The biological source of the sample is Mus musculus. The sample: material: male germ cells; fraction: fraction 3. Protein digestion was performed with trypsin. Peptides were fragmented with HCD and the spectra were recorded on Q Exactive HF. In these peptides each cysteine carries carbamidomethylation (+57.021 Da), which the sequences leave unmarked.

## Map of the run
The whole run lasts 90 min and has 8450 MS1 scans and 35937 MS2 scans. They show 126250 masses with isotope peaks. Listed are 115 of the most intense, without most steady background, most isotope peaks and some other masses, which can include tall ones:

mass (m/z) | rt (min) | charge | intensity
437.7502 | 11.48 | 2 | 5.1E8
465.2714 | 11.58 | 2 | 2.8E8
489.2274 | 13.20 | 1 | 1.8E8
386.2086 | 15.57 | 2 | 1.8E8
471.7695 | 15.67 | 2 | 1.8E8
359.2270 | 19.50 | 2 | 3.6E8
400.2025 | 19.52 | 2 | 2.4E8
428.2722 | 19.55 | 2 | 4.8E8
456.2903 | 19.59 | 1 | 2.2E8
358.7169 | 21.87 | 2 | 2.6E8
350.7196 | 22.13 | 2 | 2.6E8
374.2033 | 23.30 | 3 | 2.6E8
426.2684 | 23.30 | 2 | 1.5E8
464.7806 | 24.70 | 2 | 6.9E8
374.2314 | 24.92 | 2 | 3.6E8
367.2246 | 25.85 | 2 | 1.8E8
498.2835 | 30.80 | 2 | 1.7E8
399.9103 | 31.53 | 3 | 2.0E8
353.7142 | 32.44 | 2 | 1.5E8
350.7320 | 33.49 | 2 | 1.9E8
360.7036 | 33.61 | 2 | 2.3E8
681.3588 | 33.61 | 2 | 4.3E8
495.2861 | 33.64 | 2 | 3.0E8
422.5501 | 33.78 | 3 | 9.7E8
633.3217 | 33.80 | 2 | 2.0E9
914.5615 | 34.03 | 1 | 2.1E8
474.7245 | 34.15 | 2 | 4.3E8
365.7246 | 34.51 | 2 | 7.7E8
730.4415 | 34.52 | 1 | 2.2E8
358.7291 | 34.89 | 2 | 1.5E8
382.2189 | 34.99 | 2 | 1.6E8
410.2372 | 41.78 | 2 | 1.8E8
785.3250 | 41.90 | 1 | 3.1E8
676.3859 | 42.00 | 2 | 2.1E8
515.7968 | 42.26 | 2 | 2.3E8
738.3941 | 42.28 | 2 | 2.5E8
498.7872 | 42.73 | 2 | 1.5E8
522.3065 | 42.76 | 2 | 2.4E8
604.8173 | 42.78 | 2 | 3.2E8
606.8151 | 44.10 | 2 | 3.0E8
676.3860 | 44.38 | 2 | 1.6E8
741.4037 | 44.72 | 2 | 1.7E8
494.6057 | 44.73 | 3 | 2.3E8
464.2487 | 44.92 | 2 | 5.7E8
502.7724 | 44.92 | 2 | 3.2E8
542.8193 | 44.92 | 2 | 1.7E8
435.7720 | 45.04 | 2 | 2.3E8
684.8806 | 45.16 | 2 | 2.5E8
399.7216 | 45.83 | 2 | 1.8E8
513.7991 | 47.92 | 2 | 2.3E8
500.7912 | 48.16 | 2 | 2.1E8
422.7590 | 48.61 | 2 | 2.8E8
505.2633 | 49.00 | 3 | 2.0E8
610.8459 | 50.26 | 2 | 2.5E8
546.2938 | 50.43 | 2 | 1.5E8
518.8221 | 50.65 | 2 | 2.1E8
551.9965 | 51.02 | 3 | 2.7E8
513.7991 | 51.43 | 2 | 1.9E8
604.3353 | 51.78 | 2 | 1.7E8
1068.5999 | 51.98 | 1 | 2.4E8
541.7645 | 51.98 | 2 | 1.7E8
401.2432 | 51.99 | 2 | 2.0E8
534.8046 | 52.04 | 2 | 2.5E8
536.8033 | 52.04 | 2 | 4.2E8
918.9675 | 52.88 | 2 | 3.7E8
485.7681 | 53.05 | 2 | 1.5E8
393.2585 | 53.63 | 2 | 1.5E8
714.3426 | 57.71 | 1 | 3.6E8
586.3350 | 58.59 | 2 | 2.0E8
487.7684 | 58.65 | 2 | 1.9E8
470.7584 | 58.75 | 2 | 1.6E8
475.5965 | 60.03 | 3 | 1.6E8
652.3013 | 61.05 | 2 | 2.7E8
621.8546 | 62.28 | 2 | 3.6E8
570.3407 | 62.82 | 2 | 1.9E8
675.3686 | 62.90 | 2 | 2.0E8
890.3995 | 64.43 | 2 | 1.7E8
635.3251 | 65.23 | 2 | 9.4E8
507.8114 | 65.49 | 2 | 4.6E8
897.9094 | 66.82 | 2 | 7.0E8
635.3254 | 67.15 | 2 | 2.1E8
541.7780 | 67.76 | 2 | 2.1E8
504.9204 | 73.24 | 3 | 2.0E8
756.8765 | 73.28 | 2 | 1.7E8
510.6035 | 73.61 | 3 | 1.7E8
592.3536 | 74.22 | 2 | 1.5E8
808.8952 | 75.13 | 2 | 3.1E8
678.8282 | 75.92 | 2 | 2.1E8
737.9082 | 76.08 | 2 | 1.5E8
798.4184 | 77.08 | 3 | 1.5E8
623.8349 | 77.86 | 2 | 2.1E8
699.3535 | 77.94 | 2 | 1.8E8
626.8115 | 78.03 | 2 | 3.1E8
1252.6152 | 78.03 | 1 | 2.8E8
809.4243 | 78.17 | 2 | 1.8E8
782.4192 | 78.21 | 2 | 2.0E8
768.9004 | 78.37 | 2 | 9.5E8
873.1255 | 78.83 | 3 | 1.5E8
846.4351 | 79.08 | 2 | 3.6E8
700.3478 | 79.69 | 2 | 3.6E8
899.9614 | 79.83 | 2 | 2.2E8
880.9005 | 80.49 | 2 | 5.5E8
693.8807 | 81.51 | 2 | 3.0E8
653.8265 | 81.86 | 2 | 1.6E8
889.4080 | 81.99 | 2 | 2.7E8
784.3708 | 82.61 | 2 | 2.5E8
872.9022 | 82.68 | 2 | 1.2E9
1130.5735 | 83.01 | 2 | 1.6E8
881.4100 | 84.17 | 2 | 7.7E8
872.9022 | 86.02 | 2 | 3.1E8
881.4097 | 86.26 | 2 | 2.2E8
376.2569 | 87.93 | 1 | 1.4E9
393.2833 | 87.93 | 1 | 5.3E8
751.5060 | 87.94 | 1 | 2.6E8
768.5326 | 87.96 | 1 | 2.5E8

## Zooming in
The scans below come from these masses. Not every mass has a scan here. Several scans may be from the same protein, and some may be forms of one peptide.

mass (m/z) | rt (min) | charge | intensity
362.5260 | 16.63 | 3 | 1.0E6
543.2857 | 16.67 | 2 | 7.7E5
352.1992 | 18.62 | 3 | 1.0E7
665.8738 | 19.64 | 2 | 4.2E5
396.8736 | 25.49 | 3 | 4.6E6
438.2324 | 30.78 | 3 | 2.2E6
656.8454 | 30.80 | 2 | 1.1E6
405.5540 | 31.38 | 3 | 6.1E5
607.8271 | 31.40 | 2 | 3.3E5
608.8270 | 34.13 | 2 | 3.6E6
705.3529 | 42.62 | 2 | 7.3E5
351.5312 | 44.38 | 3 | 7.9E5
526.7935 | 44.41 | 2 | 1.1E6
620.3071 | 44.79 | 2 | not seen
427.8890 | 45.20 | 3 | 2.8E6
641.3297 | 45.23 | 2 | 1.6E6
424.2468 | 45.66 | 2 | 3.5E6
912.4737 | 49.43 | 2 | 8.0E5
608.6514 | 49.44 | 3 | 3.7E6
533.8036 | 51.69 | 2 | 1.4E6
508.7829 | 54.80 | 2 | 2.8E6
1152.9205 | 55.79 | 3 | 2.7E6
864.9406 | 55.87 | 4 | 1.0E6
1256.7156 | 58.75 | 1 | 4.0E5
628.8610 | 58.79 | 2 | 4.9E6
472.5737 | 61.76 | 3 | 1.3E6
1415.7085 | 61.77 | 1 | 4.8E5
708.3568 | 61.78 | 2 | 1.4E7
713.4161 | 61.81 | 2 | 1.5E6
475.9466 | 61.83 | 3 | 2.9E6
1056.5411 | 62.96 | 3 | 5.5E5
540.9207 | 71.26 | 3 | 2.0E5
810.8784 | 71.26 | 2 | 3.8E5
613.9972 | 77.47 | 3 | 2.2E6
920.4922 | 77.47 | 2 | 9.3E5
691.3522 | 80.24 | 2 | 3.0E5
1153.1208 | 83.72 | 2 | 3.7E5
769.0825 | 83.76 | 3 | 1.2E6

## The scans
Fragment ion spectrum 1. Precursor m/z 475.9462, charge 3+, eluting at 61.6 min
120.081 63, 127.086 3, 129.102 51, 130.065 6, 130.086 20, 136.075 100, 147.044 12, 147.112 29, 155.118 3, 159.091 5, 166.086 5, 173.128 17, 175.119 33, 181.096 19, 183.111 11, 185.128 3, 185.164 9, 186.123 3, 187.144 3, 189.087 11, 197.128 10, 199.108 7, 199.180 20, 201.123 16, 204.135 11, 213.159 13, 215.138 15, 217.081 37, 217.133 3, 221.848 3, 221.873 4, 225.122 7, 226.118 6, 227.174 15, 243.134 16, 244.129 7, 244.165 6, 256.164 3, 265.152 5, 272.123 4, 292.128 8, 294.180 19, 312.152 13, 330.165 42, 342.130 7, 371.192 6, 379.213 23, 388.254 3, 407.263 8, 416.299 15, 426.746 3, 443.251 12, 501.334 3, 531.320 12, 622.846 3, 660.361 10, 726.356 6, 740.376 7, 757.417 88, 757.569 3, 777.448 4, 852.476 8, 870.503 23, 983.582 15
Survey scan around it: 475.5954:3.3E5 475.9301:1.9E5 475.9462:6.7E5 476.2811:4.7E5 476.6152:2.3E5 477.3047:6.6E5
Putative IDs:
* ISELLLPEDLKR [99%]
Protein: Ankyrin repeat and SOCS box protein 9 (Asb9, Q91ZT8)
Fragment ions: a2 (173.128); y1 (175.119); b2-H2O (183.111); b2 (201.123); b3-H2O (312.152); b3 (330.165); int(PED) (342.130); y6++ (379.213); y3 (416.299); y7-H2O++ (426.746); b4 (443.251); y4 (531.320); y5 (660.361); y6 (757.417); y7 (870.503); y8 (983.582)

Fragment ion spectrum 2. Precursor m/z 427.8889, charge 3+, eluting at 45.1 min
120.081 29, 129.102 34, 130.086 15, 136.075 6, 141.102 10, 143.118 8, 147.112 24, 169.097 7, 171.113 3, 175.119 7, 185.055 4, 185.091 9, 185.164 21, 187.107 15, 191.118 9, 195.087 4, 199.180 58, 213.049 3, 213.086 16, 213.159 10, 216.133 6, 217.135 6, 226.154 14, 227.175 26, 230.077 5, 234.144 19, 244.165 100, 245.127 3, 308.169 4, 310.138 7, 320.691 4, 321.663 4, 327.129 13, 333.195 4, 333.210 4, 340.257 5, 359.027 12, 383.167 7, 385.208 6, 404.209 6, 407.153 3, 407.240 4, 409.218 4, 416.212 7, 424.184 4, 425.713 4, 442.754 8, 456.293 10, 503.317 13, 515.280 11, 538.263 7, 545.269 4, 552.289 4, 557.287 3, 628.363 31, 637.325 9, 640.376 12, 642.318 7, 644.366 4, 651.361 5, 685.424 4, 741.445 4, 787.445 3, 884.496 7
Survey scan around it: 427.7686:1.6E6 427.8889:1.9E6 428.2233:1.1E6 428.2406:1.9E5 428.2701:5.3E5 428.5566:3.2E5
Putative IDs:
* APDNPFHGIVSK [99%]
Protein: Vacuolar protein sorting-associated protein 53 homolog (Vps53, Q8CCB4)
Fragment ions: immonium F (120.081); y1-H2O (129.102); y1-NH3 (130.086); a2 (141.102); y1 (147.112); b2 (169.097); y2-H2O (216.133); y2 (234.144); int(HGI) (308.169); y6++ (320.691); int(PDN) (327.129); y3 (333.210); y11+++ (404.209); int(HGIV) (407.240); int(PDNP) (424.184); y8++ (442.754); y5 (503.317); int(PFHGI) (552.289); y10++ (557.287); y6 (640.376); int(PFHGIV) (651.361); y7 (787.445); y8 (884.496)

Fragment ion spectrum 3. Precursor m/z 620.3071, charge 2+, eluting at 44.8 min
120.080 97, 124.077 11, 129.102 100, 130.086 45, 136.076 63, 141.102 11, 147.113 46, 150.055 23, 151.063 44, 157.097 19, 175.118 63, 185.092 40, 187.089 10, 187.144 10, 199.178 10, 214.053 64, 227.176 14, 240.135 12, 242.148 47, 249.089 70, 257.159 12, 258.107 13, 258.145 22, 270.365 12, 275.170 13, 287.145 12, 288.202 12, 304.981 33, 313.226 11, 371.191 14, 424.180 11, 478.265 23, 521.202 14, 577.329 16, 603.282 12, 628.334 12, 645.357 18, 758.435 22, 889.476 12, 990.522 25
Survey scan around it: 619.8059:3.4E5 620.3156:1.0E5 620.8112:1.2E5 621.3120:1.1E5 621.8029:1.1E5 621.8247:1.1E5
Putative IDs:
* TM(ox)TMIQELQK via the M+1 peak [99%]
Protein: SKA complex subunit 2 (Ska2, Q9CR46)
Fragment ions: y1-H2O (129.102); y1-NH3 (130.086); y1 (147.113); b2-CH4SO (185.092); b2 (249.089); y2-H2O (257.159); y2-NH3 (258.145); y2 (275.170); int(IQE) (371.191); y5-NH3 (628.334); y5 (645.357); y6 (758.435); y7 (889.476); y8 (990.522)

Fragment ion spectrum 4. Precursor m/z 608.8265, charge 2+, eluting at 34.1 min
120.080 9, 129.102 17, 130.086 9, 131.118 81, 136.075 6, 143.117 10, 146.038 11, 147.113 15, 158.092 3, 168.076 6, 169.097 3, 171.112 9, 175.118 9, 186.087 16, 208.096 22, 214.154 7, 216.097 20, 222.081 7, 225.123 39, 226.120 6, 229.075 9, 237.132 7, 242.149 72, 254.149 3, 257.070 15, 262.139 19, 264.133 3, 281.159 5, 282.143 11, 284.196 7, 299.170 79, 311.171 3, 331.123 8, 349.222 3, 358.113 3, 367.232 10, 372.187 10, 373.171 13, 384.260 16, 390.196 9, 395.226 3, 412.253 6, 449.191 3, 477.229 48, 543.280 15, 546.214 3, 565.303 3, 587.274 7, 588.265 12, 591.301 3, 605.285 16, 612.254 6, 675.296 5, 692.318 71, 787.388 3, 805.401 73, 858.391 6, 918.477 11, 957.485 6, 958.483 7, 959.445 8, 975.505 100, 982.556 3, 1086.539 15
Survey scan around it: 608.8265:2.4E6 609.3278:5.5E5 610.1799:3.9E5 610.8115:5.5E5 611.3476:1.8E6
Putative IDs:
* LQGILSQSQDK [99%]
Protein: Golgin subfamily A member 4 (Golga4, Q91VW5)
Fragment ions: y1-H2O (129.102); y1-NH3 (130.086); int(GI-CO) (143.117); y1 (147.113); int(QG-CO) (158.092); int(GI) (171.112); int(QG) (186.087); a2 (214.154); int(SQ) (216.097); b2-NH3 (225.123); b2 (242.149); y2 (262.139); b3-H2O (281.159); b3-NH3 (282.143); int(GIL) (284.196); b3 (299.170); int(SQD) (331.123); y3-H2O (372.187); y3-NH3 (373.171); a4 (384.260); y3 (390.196); b4-NH3 (395.226); b4 (412.253); y4 (477.229); y10-H2O++ (543.280); y5-H2O (587.274); y5-NH3 (588.265); y5 (605.285); y6-NH3 (675.296); y6 (692.318); y7-H2O (787.388); y7 (805.401); y8 (918.477); y9-H2O (957.485); y9-NH3 (958.483); y9 (975.505); y10-NH3 (1086.539)

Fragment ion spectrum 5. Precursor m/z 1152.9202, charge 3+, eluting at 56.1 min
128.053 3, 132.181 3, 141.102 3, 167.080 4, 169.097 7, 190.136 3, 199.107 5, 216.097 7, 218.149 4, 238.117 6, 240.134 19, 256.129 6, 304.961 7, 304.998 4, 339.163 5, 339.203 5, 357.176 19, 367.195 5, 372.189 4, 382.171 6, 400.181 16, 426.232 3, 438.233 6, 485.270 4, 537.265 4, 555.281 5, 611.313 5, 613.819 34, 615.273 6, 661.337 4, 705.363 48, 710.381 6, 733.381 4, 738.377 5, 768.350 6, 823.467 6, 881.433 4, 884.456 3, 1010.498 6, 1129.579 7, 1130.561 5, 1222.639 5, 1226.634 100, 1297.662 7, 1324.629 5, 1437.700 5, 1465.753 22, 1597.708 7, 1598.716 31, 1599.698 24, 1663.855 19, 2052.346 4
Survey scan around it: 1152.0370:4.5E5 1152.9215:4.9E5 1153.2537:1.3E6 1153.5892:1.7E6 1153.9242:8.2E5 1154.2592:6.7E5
Putative IDs:
* SQPSSQPLQSGQVLPSATPTPAAPPTSQQELQAK [90%]
Protein: Nuclear receptor coactivator 5 (Ncoa5, Q91W39)
Fragment ions: int(PA-CO) (141.102); int(PA) (169.097); int(TP) (199.107); b2 (216.097); y2 (218.149); int(PSA-H2O) (238.117); int(PAA) (240.134); int(PSA) (256.129); int(QPL) (339.203); int(PSAT) (357.176); int(PTPA) (367.195); a4 (372.189); b4-H2O (382.171); b4 (400.181); int(SQPL) (426.232); int(PTPAA) (438.233); int(PLQSGQ) (611.313); y11++ (613.819); b6 (615.273); y14++ (733.381); y10 (1129.579); y11 (1226.634); y12 (1297.662); b13 (1324.629); y14 (1465.753); y16 (1663.855)

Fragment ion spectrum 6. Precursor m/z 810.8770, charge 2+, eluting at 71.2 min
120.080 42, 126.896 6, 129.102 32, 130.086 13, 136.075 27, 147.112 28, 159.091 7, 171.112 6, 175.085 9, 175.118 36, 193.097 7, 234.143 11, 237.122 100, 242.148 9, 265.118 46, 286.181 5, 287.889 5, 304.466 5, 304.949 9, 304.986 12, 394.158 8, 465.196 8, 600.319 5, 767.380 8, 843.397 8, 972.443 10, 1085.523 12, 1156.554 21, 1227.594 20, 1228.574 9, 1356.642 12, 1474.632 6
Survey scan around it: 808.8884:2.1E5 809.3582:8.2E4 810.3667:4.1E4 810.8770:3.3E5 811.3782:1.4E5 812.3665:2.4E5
Putative IDs:
* TYEAALETIQNMSK plus a sodium ion in place of a proton (+21.982 Da), site not determined [90%]
Protein: 26S proteasome non-ATPase regulatory subunit 11 (Psmd11, Q8BG32)
Fragment ions: y1-H2O (129.102); y1-NH3 (130.086); immonium Y (136.075); y1 (147.112); y2 (234.143); a2 (237.122); int(IQ) (242.148); b2 (265.118); b3 (394.158); b4 (465.196); y8 (972.443); y9 (1085.523); y10 (1156.554); y11 (1227.594); y12 (1356.642); b13 (1474.632)

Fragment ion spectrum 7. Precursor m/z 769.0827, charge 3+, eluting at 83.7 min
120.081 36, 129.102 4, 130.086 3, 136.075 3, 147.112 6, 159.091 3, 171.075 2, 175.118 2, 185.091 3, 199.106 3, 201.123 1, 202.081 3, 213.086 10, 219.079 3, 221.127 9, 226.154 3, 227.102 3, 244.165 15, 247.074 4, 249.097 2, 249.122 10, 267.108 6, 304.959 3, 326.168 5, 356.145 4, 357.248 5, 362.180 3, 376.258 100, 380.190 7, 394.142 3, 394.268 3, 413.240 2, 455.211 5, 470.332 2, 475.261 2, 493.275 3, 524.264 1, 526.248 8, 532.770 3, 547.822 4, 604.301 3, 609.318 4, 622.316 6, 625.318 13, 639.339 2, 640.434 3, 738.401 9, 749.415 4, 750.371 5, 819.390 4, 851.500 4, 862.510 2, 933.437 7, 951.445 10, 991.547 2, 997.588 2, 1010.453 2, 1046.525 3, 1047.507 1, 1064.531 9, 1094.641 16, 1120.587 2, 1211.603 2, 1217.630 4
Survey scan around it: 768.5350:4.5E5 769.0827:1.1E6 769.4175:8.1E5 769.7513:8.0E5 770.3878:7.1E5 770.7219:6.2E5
Putative IDs:
* EHLLEQSNLFPDLEAVILPK [99%]
Protein: RNA exonuclease 5 (Rexo5, A0A1Z1GHX5)
Fragment ions: immonium F (120.081); y1-H2O (129.102); y1-NH3 (130.086); y1 (147.112); int(PD-CO) (185.091); int(SN) (202.081); int(PD) (213.086); y2-H2O (226.154); y2 (244.165); b2-H2O (249.097); b2 (267.108); int(PDL) (326.168); y3 (357.248); b3-H2O (362.180); b3 (380.190); int(LEAV) (413.240); int(PDLE) (455.211); y4 (470.332); b4-H2O (475.261); b4 (493.275); int(PDLEA) (526.248); b9++ (532.770); y10++ (547.822); b5-H2O (604.301); b5 (622.316); int(PDLEAV) (625.318); y6 (640.434); b6 (750.371); b7-H2O (819.390); b8-H2O (933.437); b8 (951.445); y9 (997.588); b9-H2O (1046.525); b9-NH3 (1047.507); b9 (1064.531); y10 (1094.641); b10 (1211.603)

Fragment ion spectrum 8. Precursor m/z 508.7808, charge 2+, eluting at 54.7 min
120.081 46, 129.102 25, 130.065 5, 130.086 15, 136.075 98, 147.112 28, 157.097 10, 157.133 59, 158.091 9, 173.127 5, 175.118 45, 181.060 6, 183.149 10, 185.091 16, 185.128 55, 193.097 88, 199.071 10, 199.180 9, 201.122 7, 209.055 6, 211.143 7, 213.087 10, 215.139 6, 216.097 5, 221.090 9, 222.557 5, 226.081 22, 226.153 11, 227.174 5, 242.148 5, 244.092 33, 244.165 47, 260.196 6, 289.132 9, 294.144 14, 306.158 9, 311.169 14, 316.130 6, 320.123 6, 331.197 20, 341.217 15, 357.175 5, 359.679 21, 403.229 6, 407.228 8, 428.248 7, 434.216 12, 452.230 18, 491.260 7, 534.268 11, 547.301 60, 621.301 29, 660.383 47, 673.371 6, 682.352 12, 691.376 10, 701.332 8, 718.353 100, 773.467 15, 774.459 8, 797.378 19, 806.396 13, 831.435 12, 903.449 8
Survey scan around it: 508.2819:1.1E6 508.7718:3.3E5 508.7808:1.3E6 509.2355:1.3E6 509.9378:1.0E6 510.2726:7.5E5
Putative IDs:
* ENIILQMR [99%]
Protein: Golgin subfamily A member 4 (Golga4, Q91VW5)
Fragment ions: y1-NH3 (158.091); y1 (175.118); a2 (216.097); b2-H2O (226.081); b2 (244.092); y2-NH3 (289.132); y2 (306.158); int(NII) (341.217); b3 (357.175); y3 (434.216); y4 (547.301); y5 (660.383); y6 (773.467)

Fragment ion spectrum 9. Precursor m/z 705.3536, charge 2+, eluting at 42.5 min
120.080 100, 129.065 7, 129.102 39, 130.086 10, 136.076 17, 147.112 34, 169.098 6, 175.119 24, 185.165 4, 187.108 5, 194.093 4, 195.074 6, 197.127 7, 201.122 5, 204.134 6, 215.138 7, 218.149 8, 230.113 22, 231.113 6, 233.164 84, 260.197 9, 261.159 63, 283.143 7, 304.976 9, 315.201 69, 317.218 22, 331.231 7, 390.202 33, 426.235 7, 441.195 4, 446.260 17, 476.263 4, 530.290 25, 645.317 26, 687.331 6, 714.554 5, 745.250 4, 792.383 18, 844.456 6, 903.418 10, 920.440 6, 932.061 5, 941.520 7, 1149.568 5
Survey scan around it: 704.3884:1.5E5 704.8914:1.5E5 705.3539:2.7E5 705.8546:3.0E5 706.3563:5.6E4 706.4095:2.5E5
Putative IDs:
* FLTQQFN(deam)SQPAK [99%]
Protein: RPA-related protein RADX (Radx, Q8C779)
Fragment ions: immonium F (120.080); y1-H2O (129.102); y1-NH3 (130.086); y1 (147.112); int(PA) (169.098); int(LT-H2O) (197.127); y2-NH3 (201.122); int(LT) (215.138); y2 (218.149); int(TQ) (230.113); a2 (233.164); b2 (261.159); y3 (315.201); y4-NH3 (426.235); y5 (530.290); y6 (645.317); y7 (792.383); y8-NH3 (903.418); y8 (920.440)

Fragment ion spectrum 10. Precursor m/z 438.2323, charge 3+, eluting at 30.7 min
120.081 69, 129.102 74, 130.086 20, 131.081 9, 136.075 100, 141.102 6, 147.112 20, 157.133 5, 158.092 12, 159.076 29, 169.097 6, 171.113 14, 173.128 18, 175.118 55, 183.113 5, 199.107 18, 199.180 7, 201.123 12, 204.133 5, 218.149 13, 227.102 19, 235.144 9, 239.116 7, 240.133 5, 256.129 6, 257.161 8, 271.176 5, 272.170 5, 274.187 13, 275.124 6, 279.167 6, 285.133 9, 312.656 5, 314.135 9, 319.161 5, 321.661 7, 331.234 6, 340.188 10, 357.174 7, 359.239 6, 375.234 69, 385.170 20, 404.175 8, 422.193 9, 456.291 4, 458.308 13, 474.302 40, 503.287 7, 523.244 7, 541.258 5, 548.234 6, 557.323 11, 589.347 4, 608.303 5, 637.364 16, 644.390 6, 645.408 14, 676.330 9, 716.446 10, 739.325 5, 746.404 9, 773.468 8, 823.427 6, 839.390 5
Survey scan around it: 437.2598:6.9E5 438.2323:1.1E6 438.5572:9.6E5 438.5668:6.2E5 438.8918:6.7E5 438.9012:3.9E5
Putative IDs:
* YKPTGEYVTVR [98%]
Protein: STE20-related kinase adapter protein alpha (Strada, Q3UUJ4)
Fragment ions: immonium Y (136.075); y1-NH3 (158.092); y1 (175.118); int(PTG) (256.129); y2-NH3 (257.161); y2 (274.187); y3 (375.234); int(PTGE) (385.170); y4-H2O (456.291); y4 (474.302); int(PTGEY) (548.234); y5 (637.364); b6 (676.330); y7 (823.427); b7 (839.390)

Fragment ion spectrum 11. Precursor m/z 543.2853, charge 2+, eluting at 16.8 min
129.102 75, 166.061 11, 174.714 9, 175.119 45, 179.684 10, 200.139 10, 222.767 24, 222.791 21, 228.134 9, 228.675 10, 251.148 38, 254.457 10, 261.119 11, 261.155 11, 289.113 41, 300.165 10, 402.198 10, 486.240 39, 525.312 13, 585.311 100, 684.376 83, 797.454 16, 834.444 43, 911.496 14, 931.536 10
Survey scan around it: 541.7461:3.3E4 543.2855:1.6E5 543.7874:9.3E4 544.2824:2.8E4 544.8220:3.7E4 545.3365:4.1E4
Putative IDs:
* SSNLVVSHSR [99%]
Protein: GATOR2 complex protein WDR59 (Wdr59, Q8C0M0)
Fragment ions: y1 (175.119); int(NL-CO) (200.139); int(NL) (228.134); a3 (261.119); b3 (289.113); b4 (402.198); y4 (486.240); y5 (585.311); y6 (684.376); y7 (797.454); y8 (911.496)

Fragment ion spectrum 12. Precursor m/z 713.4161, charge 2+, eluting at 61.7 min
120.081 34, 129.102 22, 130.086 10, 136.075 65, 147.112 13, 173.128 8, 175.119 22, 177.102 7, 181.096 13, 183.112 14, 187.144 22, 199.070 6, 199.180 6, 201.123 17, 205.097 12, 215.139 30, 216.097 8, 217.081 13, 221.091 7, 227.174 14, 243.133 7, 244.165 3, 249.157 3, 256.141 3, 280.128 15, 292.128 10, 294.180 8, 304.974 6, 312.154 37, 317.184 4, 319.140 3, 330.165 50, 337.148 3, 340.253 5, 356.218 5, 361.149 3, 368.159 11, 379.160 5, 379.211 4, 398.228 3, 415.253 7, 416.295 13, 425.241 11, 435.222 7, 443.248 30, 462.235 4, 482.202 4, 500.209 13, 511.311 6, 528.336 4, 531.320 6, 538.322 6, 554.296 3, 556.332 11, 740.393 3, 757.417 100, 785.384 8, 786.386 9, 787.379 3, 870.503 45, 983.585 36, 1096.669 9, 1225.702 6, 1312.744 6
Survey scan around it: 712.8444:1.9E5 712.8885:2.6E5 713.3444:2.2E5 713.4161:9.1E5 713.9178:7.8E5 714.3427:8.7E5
Same neutral mass as scan 1, at another charge and at about the same time. Shared peaks include scan 1's b4, y1, y3, y4, y6, y6++, y7 and y8.
Putative IDs:
* ISELLLPEDLKR [99%]
Protein: Ankyrin repeat and SOCS box protein 9 (Asb9, Q91ZT8)
Fragment ions: a2 (173.128); y1 (175.119); b2-H2O (183.112); int(SE-H2O) (199.070); int(LL-CO) (199.180); b2 (201.123); int(EL-CO) (215.139); int(SE) (217.081); int(LL) (227.174); int(EL) (243.133); b3-H2O (312.154); b3 (330.165); int(ELL) (356.218); y6++ (379.211); a4 (415.253); y3 (416.295); b4-H2O (425.241); b4 (443.248); a5 (528.336); y4 (531.320); b5-H2O (538.322); b5 (556.332); y6-NH3 (740.393); y6 (757.417); y7 (870.503); y8 (983.585); y9 (1096.669); y10 (1225.702); y11 (1312.744)

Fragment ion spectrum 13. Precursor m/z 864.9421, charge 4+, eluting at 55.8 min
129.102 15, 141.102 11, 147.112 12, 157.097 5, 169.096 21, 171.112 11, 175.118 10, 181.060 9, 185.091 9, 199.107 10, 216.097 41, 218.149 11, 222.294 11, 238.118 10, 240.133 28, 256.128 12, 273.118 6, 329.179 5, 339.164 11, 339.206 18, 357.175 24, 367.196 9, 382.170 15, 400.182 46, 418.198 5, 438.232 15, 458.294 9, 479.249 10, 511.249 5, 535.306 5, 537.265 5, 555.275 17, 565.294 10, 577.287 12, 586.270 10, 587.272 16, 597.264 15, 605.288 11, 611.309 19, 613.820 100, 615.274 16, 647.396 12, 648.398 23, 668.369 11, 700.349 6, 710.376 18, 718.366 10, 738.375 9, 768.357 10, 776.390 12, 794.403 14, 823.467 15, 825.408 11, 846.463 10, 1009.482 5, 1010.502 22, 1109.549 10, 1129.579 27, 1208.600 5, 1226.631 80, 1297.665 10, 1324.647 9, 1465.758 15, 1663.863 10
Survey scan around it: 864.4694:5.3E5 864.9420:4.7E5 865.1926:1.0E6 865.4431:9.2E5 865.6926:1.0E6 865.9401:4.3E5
The same neutral mass as scan 5, in a different charge state and at about the same time. The peaks in common include that scan's b13, y2, y10, y11, y11++, y12, y14 and y16.
Putative IDs:
* SQPSSQPLQSGQVLPSATPTPAAPPTSQQELQAK [90%]
Protein: Nuclear receptor coactivator 5 (Ncoa5, Q91W39)
Fragment ions: y1-H2O (129.102); int(PA-CO) (141.102); y1 (147.112); int(PS-CO) (157.097); int(PA) (169.096); int(TP-CO) (171.112); int(PS) (185.091); int(TP) (199.107); b2 (216.097); y2 (218.149); int(PSA-H2O) (238.118); int(PAA) (240.133); int(PSA) (256.128); int(QSG) (273.118); y3-NH3 (329.179); int(PSAT) (357.175); int(PTPA) (367.196); b4-H2O (382.170); b4 (400.182); int(PTPAA) (438.232); int(PPTSQ) (511.249); int(PSATPT) (555.275); y10++ (565.294); a6 (587.272); b6-H2O (597.264); int(PLQSGQ) (611.309); y11++ (613.820); b6 (615.274); b8 (825.408); y10 (1129.579); y11 (1226.631); y12 (1297.665); b13 (1324.647); y14 (1465.758); y16 (1663.863)

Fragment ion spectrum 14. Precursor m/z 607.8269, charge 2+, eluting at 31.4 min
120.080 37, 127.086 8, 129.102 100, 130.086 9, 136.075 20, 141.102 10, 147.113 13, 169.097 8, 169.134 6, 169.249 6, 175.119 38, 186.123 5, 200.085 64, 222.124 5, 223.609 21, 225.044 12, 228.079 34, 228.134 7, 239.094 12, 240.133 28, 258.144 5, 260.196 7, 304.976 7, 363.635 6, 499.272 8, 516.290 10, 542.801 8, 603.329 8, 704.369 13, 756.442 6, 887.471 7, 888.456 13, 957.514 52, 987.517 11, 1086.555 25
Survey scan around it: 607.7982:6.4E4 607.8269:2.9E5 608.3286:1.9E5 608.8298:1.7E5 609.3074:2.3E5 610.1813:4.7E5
Putative IDs:
* KEGPVTSPPFR [99%]
Protein: Serine/threonine-protein kinase WNK1 (Wnk1, P83741)
Fragment ions: immonium F (120.080); y1 (175.119); b2-H2O (240.133); b2 (258.144); y4-NH3 (499.272); y4 (516.290); y5 (603.329); y6 (704.369); y9 (957.514); y10 (1086.555)

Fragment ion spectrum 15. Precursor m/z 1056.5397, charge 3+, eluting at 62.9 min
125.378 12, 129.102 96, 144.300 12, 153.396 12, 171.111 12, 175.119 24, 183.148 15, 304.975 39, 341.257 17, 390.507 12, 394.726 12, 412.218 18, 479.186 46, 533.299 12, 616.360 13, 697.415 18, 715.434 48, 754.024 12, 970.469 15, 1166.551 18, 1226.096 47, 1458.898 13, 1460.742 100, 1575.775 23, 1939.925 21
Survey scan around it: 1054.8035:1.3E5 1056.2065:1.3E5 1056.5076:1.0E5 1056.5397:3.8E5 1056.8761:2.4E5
Putative IDs:
* KLVSSTVPSNITPHEDPSQQFLQQSLER via the M+2 peak [60%]
Protein: Integrator complex subunit 4 (Ints4, Q8CIM8), if the peptide is right
Fragment ions: y1 (175.119); b3 (341.257); int(PSNI) (412.218); int(PHED) (479.186); b6 (616.360); b7 (715.434); y21++ (1226.096); y12 (1460.742); y13 (1575.775)

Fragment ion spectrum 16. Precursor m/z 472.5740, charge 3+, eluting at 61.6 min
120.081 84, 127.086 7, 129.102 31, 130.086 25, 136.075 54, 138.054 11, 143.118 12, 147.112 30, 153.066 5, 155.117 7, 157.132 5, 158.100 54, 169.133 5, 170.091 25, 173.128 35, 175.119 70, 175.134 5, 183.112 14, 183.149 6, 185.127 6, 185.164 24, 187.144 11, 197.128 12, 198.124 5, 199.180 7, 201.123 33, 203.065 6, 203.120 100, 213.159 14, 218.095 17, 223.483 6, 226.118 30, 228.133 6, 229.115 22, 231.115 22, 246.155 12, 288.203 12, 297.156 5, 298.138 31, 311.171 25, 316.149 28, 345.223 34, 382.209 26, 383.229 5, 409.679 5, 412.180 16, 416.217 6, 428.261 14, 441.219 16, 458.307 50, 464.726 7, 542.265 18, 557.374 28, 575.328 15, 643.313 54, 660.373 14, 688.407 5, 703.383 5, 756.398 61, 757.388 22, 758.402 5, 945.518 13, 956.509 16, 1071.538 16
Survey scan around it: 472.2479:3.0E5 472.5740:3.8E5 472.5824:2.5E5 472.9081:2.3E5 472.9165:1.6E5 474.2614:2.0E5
Putative IDs:
* NMPQADAMVLVAR [99%]
Protein: Nuclear receptor coactivator 5 (Ncoa5, Q91W39)
Fragment ions: y1 (175.119); a2 (218.095); y2 (246.155); y3 (345.223); y4 (458.307); y5 (557.374); y9 (945.518)

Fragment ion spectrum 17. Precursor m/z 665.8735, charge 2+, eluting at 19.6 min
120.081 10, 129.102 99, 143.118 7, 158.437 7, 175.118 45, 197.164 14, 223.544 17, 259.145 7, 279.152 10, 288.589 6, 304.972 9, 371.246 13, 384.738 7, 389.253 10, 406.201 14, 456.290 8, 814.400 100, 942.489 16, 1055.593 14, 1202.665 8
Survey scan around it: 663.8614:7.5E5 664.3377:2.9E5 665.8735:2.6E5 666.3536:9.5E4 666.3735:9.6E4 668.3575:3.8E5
Putative IDs:
* KFIKPGVEQER [99%]
Protein: Transcription elongation factor, mitochondrial (Tefm, Q5SSK3)
Fragment ions: immonium F (120.081); y1 (175.118); b2-NH3 (259.145); b3-H2O (371.246); b3 (389.253); y7 (814.400); y8 (942.489); y9 (1055.593); y10 (1202.665)

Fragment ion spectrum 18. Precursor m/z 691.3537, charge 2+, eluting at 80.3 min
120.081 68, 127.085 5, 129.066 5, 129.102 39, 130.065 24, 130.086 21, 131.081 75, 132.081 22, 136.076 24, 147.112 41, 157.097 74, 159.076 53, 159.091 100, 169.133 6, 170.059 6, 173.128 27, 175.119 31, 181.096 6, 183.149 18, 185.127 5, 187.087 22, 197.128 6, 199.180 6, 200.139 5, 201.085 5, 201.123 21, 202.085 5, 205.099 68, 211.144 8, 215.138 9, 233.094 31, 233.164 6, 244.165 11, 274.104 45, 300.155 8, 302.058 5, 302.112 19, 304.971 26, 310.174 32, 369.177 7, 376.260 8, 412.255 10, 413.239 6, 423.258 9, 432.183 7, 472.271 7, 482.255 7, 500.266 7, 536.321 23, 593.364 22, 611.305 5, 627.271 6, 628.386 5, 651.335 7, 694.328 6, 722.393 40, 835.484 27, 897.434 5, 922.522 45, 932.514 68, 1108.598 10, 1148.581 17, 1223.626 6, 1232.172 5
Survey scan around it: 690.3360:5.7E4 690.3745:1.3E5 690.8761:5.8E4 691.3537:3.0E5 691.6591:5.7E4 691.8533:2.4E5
Putative IDs:
* SADWSLEGLLYK [90%]
Protein: Histone-arginine methyltransferase METTL23 (Mettl23, A2AA28)
Fragment ions: y1-H2O (129.102); y1-NH3 (130.086); a2 (131.081); immonium Y (136.076); y1 (147.112); b2 (159.076); immonium W (159.091); b3 (274.104); int(LEG) (300.155); y2 (310.174); int(LEGL) (413.239); y3 (423.258); y5 (593.364); y7 (835.484); y8 (922.522); y9 (1108.598); y10 (1223.626)

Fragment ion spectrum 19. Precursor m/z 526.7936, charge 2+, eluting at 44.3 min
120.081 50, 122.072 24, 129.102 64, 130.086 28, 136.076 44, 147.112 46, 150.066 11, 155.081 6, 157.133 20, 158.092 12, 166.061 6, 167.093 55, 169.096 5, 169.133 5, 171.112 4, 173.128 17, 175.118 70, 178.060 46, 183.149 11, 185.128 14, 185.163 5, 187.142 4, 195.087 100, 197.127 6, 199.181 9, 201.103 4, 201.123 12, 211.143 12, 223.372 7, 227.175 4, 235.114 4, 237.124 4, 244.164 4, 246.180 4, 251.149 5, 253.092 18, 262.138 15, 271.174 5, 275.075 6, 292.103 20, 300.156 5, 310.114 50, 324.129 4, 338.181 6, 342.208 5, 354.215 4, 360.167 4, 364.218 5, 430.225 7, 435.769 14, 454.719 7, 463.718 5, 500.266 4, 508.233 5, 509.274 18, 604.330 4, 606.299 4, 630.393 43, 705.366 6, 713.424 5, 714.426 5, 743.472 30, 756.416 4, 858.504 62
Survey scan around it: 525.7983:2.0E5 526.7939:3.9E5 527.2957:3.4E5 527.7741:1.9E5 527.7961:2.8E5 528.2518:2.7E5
Putative IDs:
* GHDISLAALR [90%]
Protein: mRNA-decapping enzyme 1B (Dcp1b, Q3U564)
Fragment ions: int(LA-CO) (157.133); y1-NH3 (158.092); a2 (167.093); int(IS-CO) (173.128); y1 (175.118); int(LA) (185.128); b2 (195.087); int(IS) (201.123); int(HD) (253.092); y2-NH3 (271.174); b3-H2O (292.103); b3 (310.114); y6 (630.393); y7 (743.472); y8 (858.504)

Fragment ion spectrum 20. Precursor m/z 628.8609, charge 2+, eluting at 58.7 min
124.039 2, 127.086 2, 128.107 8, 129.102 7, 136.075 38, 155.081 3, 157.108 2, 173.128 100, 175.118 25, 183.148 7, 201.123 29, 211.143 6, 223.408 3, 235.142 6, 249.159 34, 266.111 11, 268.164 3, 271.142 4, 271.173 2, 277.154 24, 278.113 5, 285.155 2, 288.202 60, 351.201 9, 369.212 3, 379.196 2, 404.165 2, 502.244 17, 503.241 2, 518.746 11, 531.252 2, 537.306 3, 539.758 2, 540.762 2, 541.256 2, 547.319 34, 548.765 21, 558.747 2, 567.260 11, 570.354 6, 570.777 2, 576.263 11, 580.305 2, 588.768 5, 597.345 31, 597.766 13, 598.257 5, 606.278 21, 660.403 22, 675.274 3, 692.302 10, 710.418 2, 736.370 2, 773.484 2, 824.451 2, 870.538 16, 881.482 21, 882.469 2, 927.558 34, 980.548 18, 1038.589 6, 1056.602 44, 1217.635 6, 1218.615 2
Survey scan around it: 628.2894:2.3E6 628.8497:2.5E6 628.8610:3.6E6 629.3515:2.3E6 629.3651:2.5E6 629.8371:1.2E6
Putative IDs:
* TVEGPLISATLR [99%]
Protein: RNA exonuclease 5 (Rexo5, A0A1Z1GHX5)
Fragment ions: int(GP-CO) (127.086); int(GP) (155.081); y1-H2O (157.108); a2 (173.128); y1 (175.118); int(PL-CO) (183.148); b2 (201.123); int(PL) (211.143); int(GPL) (268.164); y2-NH3 (271.173); y2 (288.202); y5 (547.319); y6 (660.403); y7 (773.484); y8 (870.538); y9 (927.558); y10-H2O (1038.589); y10 (1056.602)

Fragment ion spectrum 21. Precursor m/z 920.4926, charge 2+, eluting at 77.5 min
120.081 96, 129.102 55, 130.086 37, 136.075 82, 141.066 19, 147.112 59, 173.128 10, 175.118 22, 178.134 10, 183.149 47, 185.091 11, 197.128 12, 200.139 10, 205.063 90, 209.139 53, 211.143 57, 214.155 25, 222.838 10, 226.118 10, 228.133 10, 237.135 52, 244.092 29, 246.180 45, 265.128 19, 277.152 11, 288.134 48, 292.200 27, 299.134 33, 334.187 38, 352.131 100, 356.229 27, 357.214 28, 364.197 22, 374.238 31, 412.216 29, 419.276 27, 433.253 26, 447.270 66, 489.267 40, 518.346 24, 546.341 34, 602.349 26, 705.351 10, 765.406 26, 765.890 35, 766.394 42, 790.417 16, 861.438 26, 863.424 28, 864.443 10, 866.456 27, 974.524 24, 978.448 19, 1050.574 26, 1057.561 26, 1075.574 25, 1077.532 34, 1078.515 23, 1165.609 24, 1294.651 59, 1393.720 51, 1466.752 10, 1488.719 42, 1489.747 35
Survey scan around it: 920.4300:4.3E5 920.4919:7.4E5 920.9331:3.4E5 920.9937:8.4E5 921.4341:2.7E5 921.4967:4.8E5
Putative IDs:
* LPVHVEDALTYLDQVK [99%]
Protein: Paired amphipathic helix protein Sin3b (Sin3b, Q62141)
Fragment ions: y1-H2O (129.102); y1-NH3 (130.086); immonium Y (136.075); y1 (147.112); a2 (183.149); int(PV) (197.128); int(QV-CO) (200.139); int(VH-CO) (209.139); b2 (211.143); int(QV) (228.133); int(VH) (237.135); int(DQ) (244.092); y2 (246.180); int(YL) (277.152); b3-H2O (292.200); int(PVH) (334.187); y3-H2O (356.229); y3-NH3 (357.214); y3 (374.238); a4 (419.276); int(PVHV) (433.253); b4 (447.270); y4 (489.267); a5 (518.346); b5 (546.341); y5 (602.349); y6 (765.406); y13++ (765.890); y13++ iso1 (766.394); b7 (790.417); b8 (861.438); y7 (866.456); b9 (974.524); y9 (1050.574); b10-H2O (1057.561); b10 (1075.574); y10 (1165.609); y11 (1294.651); y12 (1393.720); b13 (1466.752)

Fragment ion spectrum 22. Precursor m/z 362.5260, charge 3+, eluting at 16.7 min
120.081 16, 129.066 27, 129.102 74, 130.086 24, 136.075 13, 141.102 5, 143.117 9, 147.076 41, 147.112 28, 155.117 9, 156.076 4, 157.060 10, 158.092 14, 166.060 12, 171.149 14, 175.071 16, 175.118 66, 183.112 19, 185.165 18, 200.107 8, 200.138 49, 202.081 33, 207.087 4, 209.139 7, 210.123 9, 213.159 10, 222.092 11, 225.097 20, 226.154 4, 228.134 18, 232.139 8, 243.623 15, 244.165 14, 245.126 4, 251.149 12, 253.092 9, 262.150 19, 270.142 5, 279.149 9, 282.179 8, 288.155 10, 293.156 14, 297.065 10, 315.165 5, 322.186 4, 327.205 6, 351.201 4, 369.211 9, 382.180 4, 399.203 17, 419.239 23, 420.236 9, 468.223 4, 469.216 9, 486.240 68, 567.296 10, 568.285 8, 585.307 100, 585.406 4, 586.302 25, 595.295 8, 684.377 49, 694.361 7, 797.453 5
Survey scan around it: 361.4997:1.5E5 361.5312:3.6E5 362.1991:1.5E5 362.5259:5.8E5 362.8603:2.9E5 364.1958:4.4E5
Same neutral mass as scan 11, at another charge and at about the same time. Shared peaks include scan 11's y1, y4, y5, y6 and y7.
Putative IDs:
* SSNLVVSHSR [99%]
Protein: GATOR2 complex protein WDR59 (Wdr59, Q8C0M0)
Fragment ions: a2 (147.076); b2-H2O (157.060); y1-NH3 (158.092); b2 (175.071); y1 (175.118); int(LV-CO) (185.165); y3++ (200.107); int(NL-CO) (200.138); int(SN) (202.081); int(SH-H2O) (207.087); int(LV) (213.159); int(SH) (225.097); int(NL) (228.134); y4++ (243.623); y2-NH3 (245.126); y2 (262.150); y5++ (293.156); int(SNL) (315.165); y3-NH3 (382.180); y3 (399.203); y4-H2O (468.223); y4-NH3 (469.216); y4 (486.240); y5-H2O (567.296); y5-NH3 (568.285); y5 (585.307); y6 (684.377); y7 (797.453)

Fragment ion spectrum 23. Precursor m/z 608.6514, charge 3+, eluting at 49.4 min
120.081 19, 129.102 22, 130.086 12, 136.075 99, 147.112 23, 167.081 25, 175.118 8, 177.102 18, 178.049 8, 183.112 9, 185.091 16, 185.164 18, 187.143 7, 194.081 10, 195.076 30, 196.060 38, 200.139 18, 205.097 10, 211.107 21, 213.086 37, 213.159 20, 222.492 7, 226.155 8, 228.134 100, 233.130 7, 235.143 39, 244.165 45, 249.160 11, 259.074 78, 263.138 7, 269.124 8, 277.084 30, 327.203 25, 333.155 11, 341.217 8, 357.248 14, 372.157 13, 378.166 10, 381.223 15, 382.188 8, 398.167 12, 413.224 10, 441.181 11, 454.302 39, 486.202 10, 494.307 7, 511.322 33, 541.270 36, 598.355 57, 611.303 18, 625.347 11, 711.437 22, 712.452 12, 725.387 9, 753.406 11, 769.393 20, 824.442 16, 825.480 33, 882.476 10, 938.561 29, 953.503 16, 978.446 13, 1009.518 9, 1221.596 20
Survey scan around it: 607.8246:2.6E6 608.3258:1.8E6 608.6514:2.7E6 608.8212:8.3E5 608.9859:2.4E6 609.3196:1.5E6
Putative IDs:
* VQVLYPDGQAQMIHPK [99%]
Protein: Integrator complex subunit 4 (Ints4, Q8CIM8)
Fragment ions: y1-H2O (129.102); y1-NH3 (130.086); immonium Y (136.075); y1 (147.112); a2 (200.139); b2-NH3 (211.107); y2-H2O (226.155); b2 (228.134); y2 (244.165); b3 (327.203); int(QVL) (341.217); y3 (381.223); int(MIH) (382.188); int(PDGQ) (398.167); y4 (494.307); y11++ (611.303); y5 (625.347); y6 (753.406); y7 (824.442); y9 (1009.518); y11 (1221.596)

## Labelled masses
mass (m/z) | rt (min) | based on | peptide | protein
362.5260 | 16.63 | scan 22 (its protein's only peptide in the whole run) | SSNLVVSHSR | Wdr59 (rests on one peptide)
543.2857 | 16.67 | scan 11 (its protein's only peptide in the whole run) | SSNLVVSHSR | Wdr59 (rests on one peptide)
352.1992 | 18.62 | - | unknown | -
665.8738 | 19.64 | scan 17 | KFIKPGVEQER | Tefm
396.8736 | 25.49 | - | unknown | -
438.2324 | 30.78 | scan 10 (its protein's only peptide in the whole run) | YKPTGEYVTVR | Strada (rests on one peptide)
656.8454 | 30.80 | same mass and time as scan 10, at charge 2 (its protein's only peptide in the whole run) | YKPTGEYVTVR | Strada (rests on one peptide)
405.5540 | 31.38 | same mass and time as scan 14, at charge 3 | KEGPVTSPPFR | Wnk1
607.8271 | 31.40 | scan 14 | KEGPVTSPPFR | Wnk1
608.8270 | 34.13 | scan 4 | LQGILSQSQDK | Golga4
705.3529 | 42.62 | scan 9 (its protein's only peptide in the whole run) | FLTQQFN(deam)SQPAK | Radx (rests on one peptide)
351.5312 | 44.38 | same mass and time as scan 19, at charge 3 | GHDISLAALR | Dcp1b
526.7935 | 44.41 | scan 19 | GHDISLAALR | Dcp1b
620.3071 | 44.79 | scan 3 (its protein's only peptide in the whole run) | TM(ox)TMIQELQK via the M+1 peak | Ska2 (rests on one peptide)
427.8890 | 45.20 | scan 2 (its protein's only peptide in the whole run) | APDNPFHGIVSK | Vps53 (rests on one peptide)
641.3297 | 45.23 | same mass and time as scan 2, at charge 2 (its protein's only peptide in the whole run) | APDNPFHGIVSK | Vps53 (rests on one peptide)
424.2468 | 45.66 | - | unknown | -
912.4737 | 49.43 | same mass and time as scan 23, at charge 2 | VQVLYPDGQAQMIHPK | Ints4
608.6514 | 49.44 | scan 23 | VQVLYPDGQAQMIHPK | Ints4
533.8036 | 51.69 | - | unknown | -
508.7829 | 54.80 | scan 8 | ENIILQMR | Golga4
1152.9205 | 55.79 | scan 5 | SQPSSQPLQSGQVLPSATPTPAAPPTSQQELQAK | Ncoa5
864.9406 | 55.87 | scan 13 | SQPSSQPLQSGQVLPSATPTPAAPPTSQQELQAK | Ncoa5
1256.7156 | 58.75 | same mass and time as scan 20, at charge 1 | TVEGPLISATLR | Rexo5
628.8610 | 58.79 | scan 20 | TVEGPLISATLR | Rexo5
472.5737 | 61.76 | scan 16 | NMPQADAMVLVAR | Ncoa5
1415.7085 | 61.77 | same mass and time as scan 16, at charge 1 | NMPQADAMVLVAR | Ncoa5
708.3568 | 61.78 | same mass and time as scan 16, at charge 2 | NMPQADAMVLVAR | Ncoa5
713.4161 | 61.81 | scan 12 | ISELLLPEDLKR | Asb9
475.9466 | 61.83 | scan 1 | ISELLLPEDLKR | Asb9
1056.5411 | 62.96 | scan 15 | KLVSSTVPSNITPHEDPSQQFLQQSLER via the M+2 peak (uncertain) | Ints4, if the peptide is right
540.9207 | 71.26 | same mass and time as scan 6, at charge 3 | TYEAALETIQNMSK and a sodium ion in place of a proton (+21.982 Da), position not fixed by the fragments | Psmd11
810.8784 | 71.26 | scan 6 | TYEAALETIQNMSK and a sodium ion in place of a proton (+21.982 Da), position not fixed by the fragments | Psmd11
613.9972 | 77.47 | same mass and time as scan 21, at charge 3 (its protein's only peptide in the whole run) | LPVHVEDALTYLDQVK | Sin3b (rests on one peptide)
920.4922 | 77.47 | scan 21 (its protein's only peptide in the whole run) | LPVHVEDALTYLDQVK | Sin3b (rests on one peptide)
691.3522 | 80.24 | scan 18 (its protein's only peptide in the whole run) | SADWSLEGLLYK | Mettl23 (rests on one peptide)
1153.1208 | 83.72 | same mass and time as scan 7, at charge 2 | EHLLEQSNLFPDLEAVILPK | Rexo5
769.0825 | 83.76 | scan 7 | EHLLEQSNLFPDLEAVILPK | Rexo5

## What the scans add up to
- Scans 4 and 8: 2 peptides of Golgin subfamily A member 4 (Golga4, Q91VW5). These scans cover residues 195-205 and 926-933 of its 2238 residues.
- Scans 5, 13 and 16: 2 peptides of Nuclear receptor coactivator 5 (Ncoa5, Q91W39). These scans cover residues 280-292 and 401-434 of its 579 residues.
- Scans 7 and 20: 2 peptides of RNA exonuclease 5 (Rexo5, A0A1Z1GHX5). These scans cover residues 151-162 and 531-550 of its 784 residues.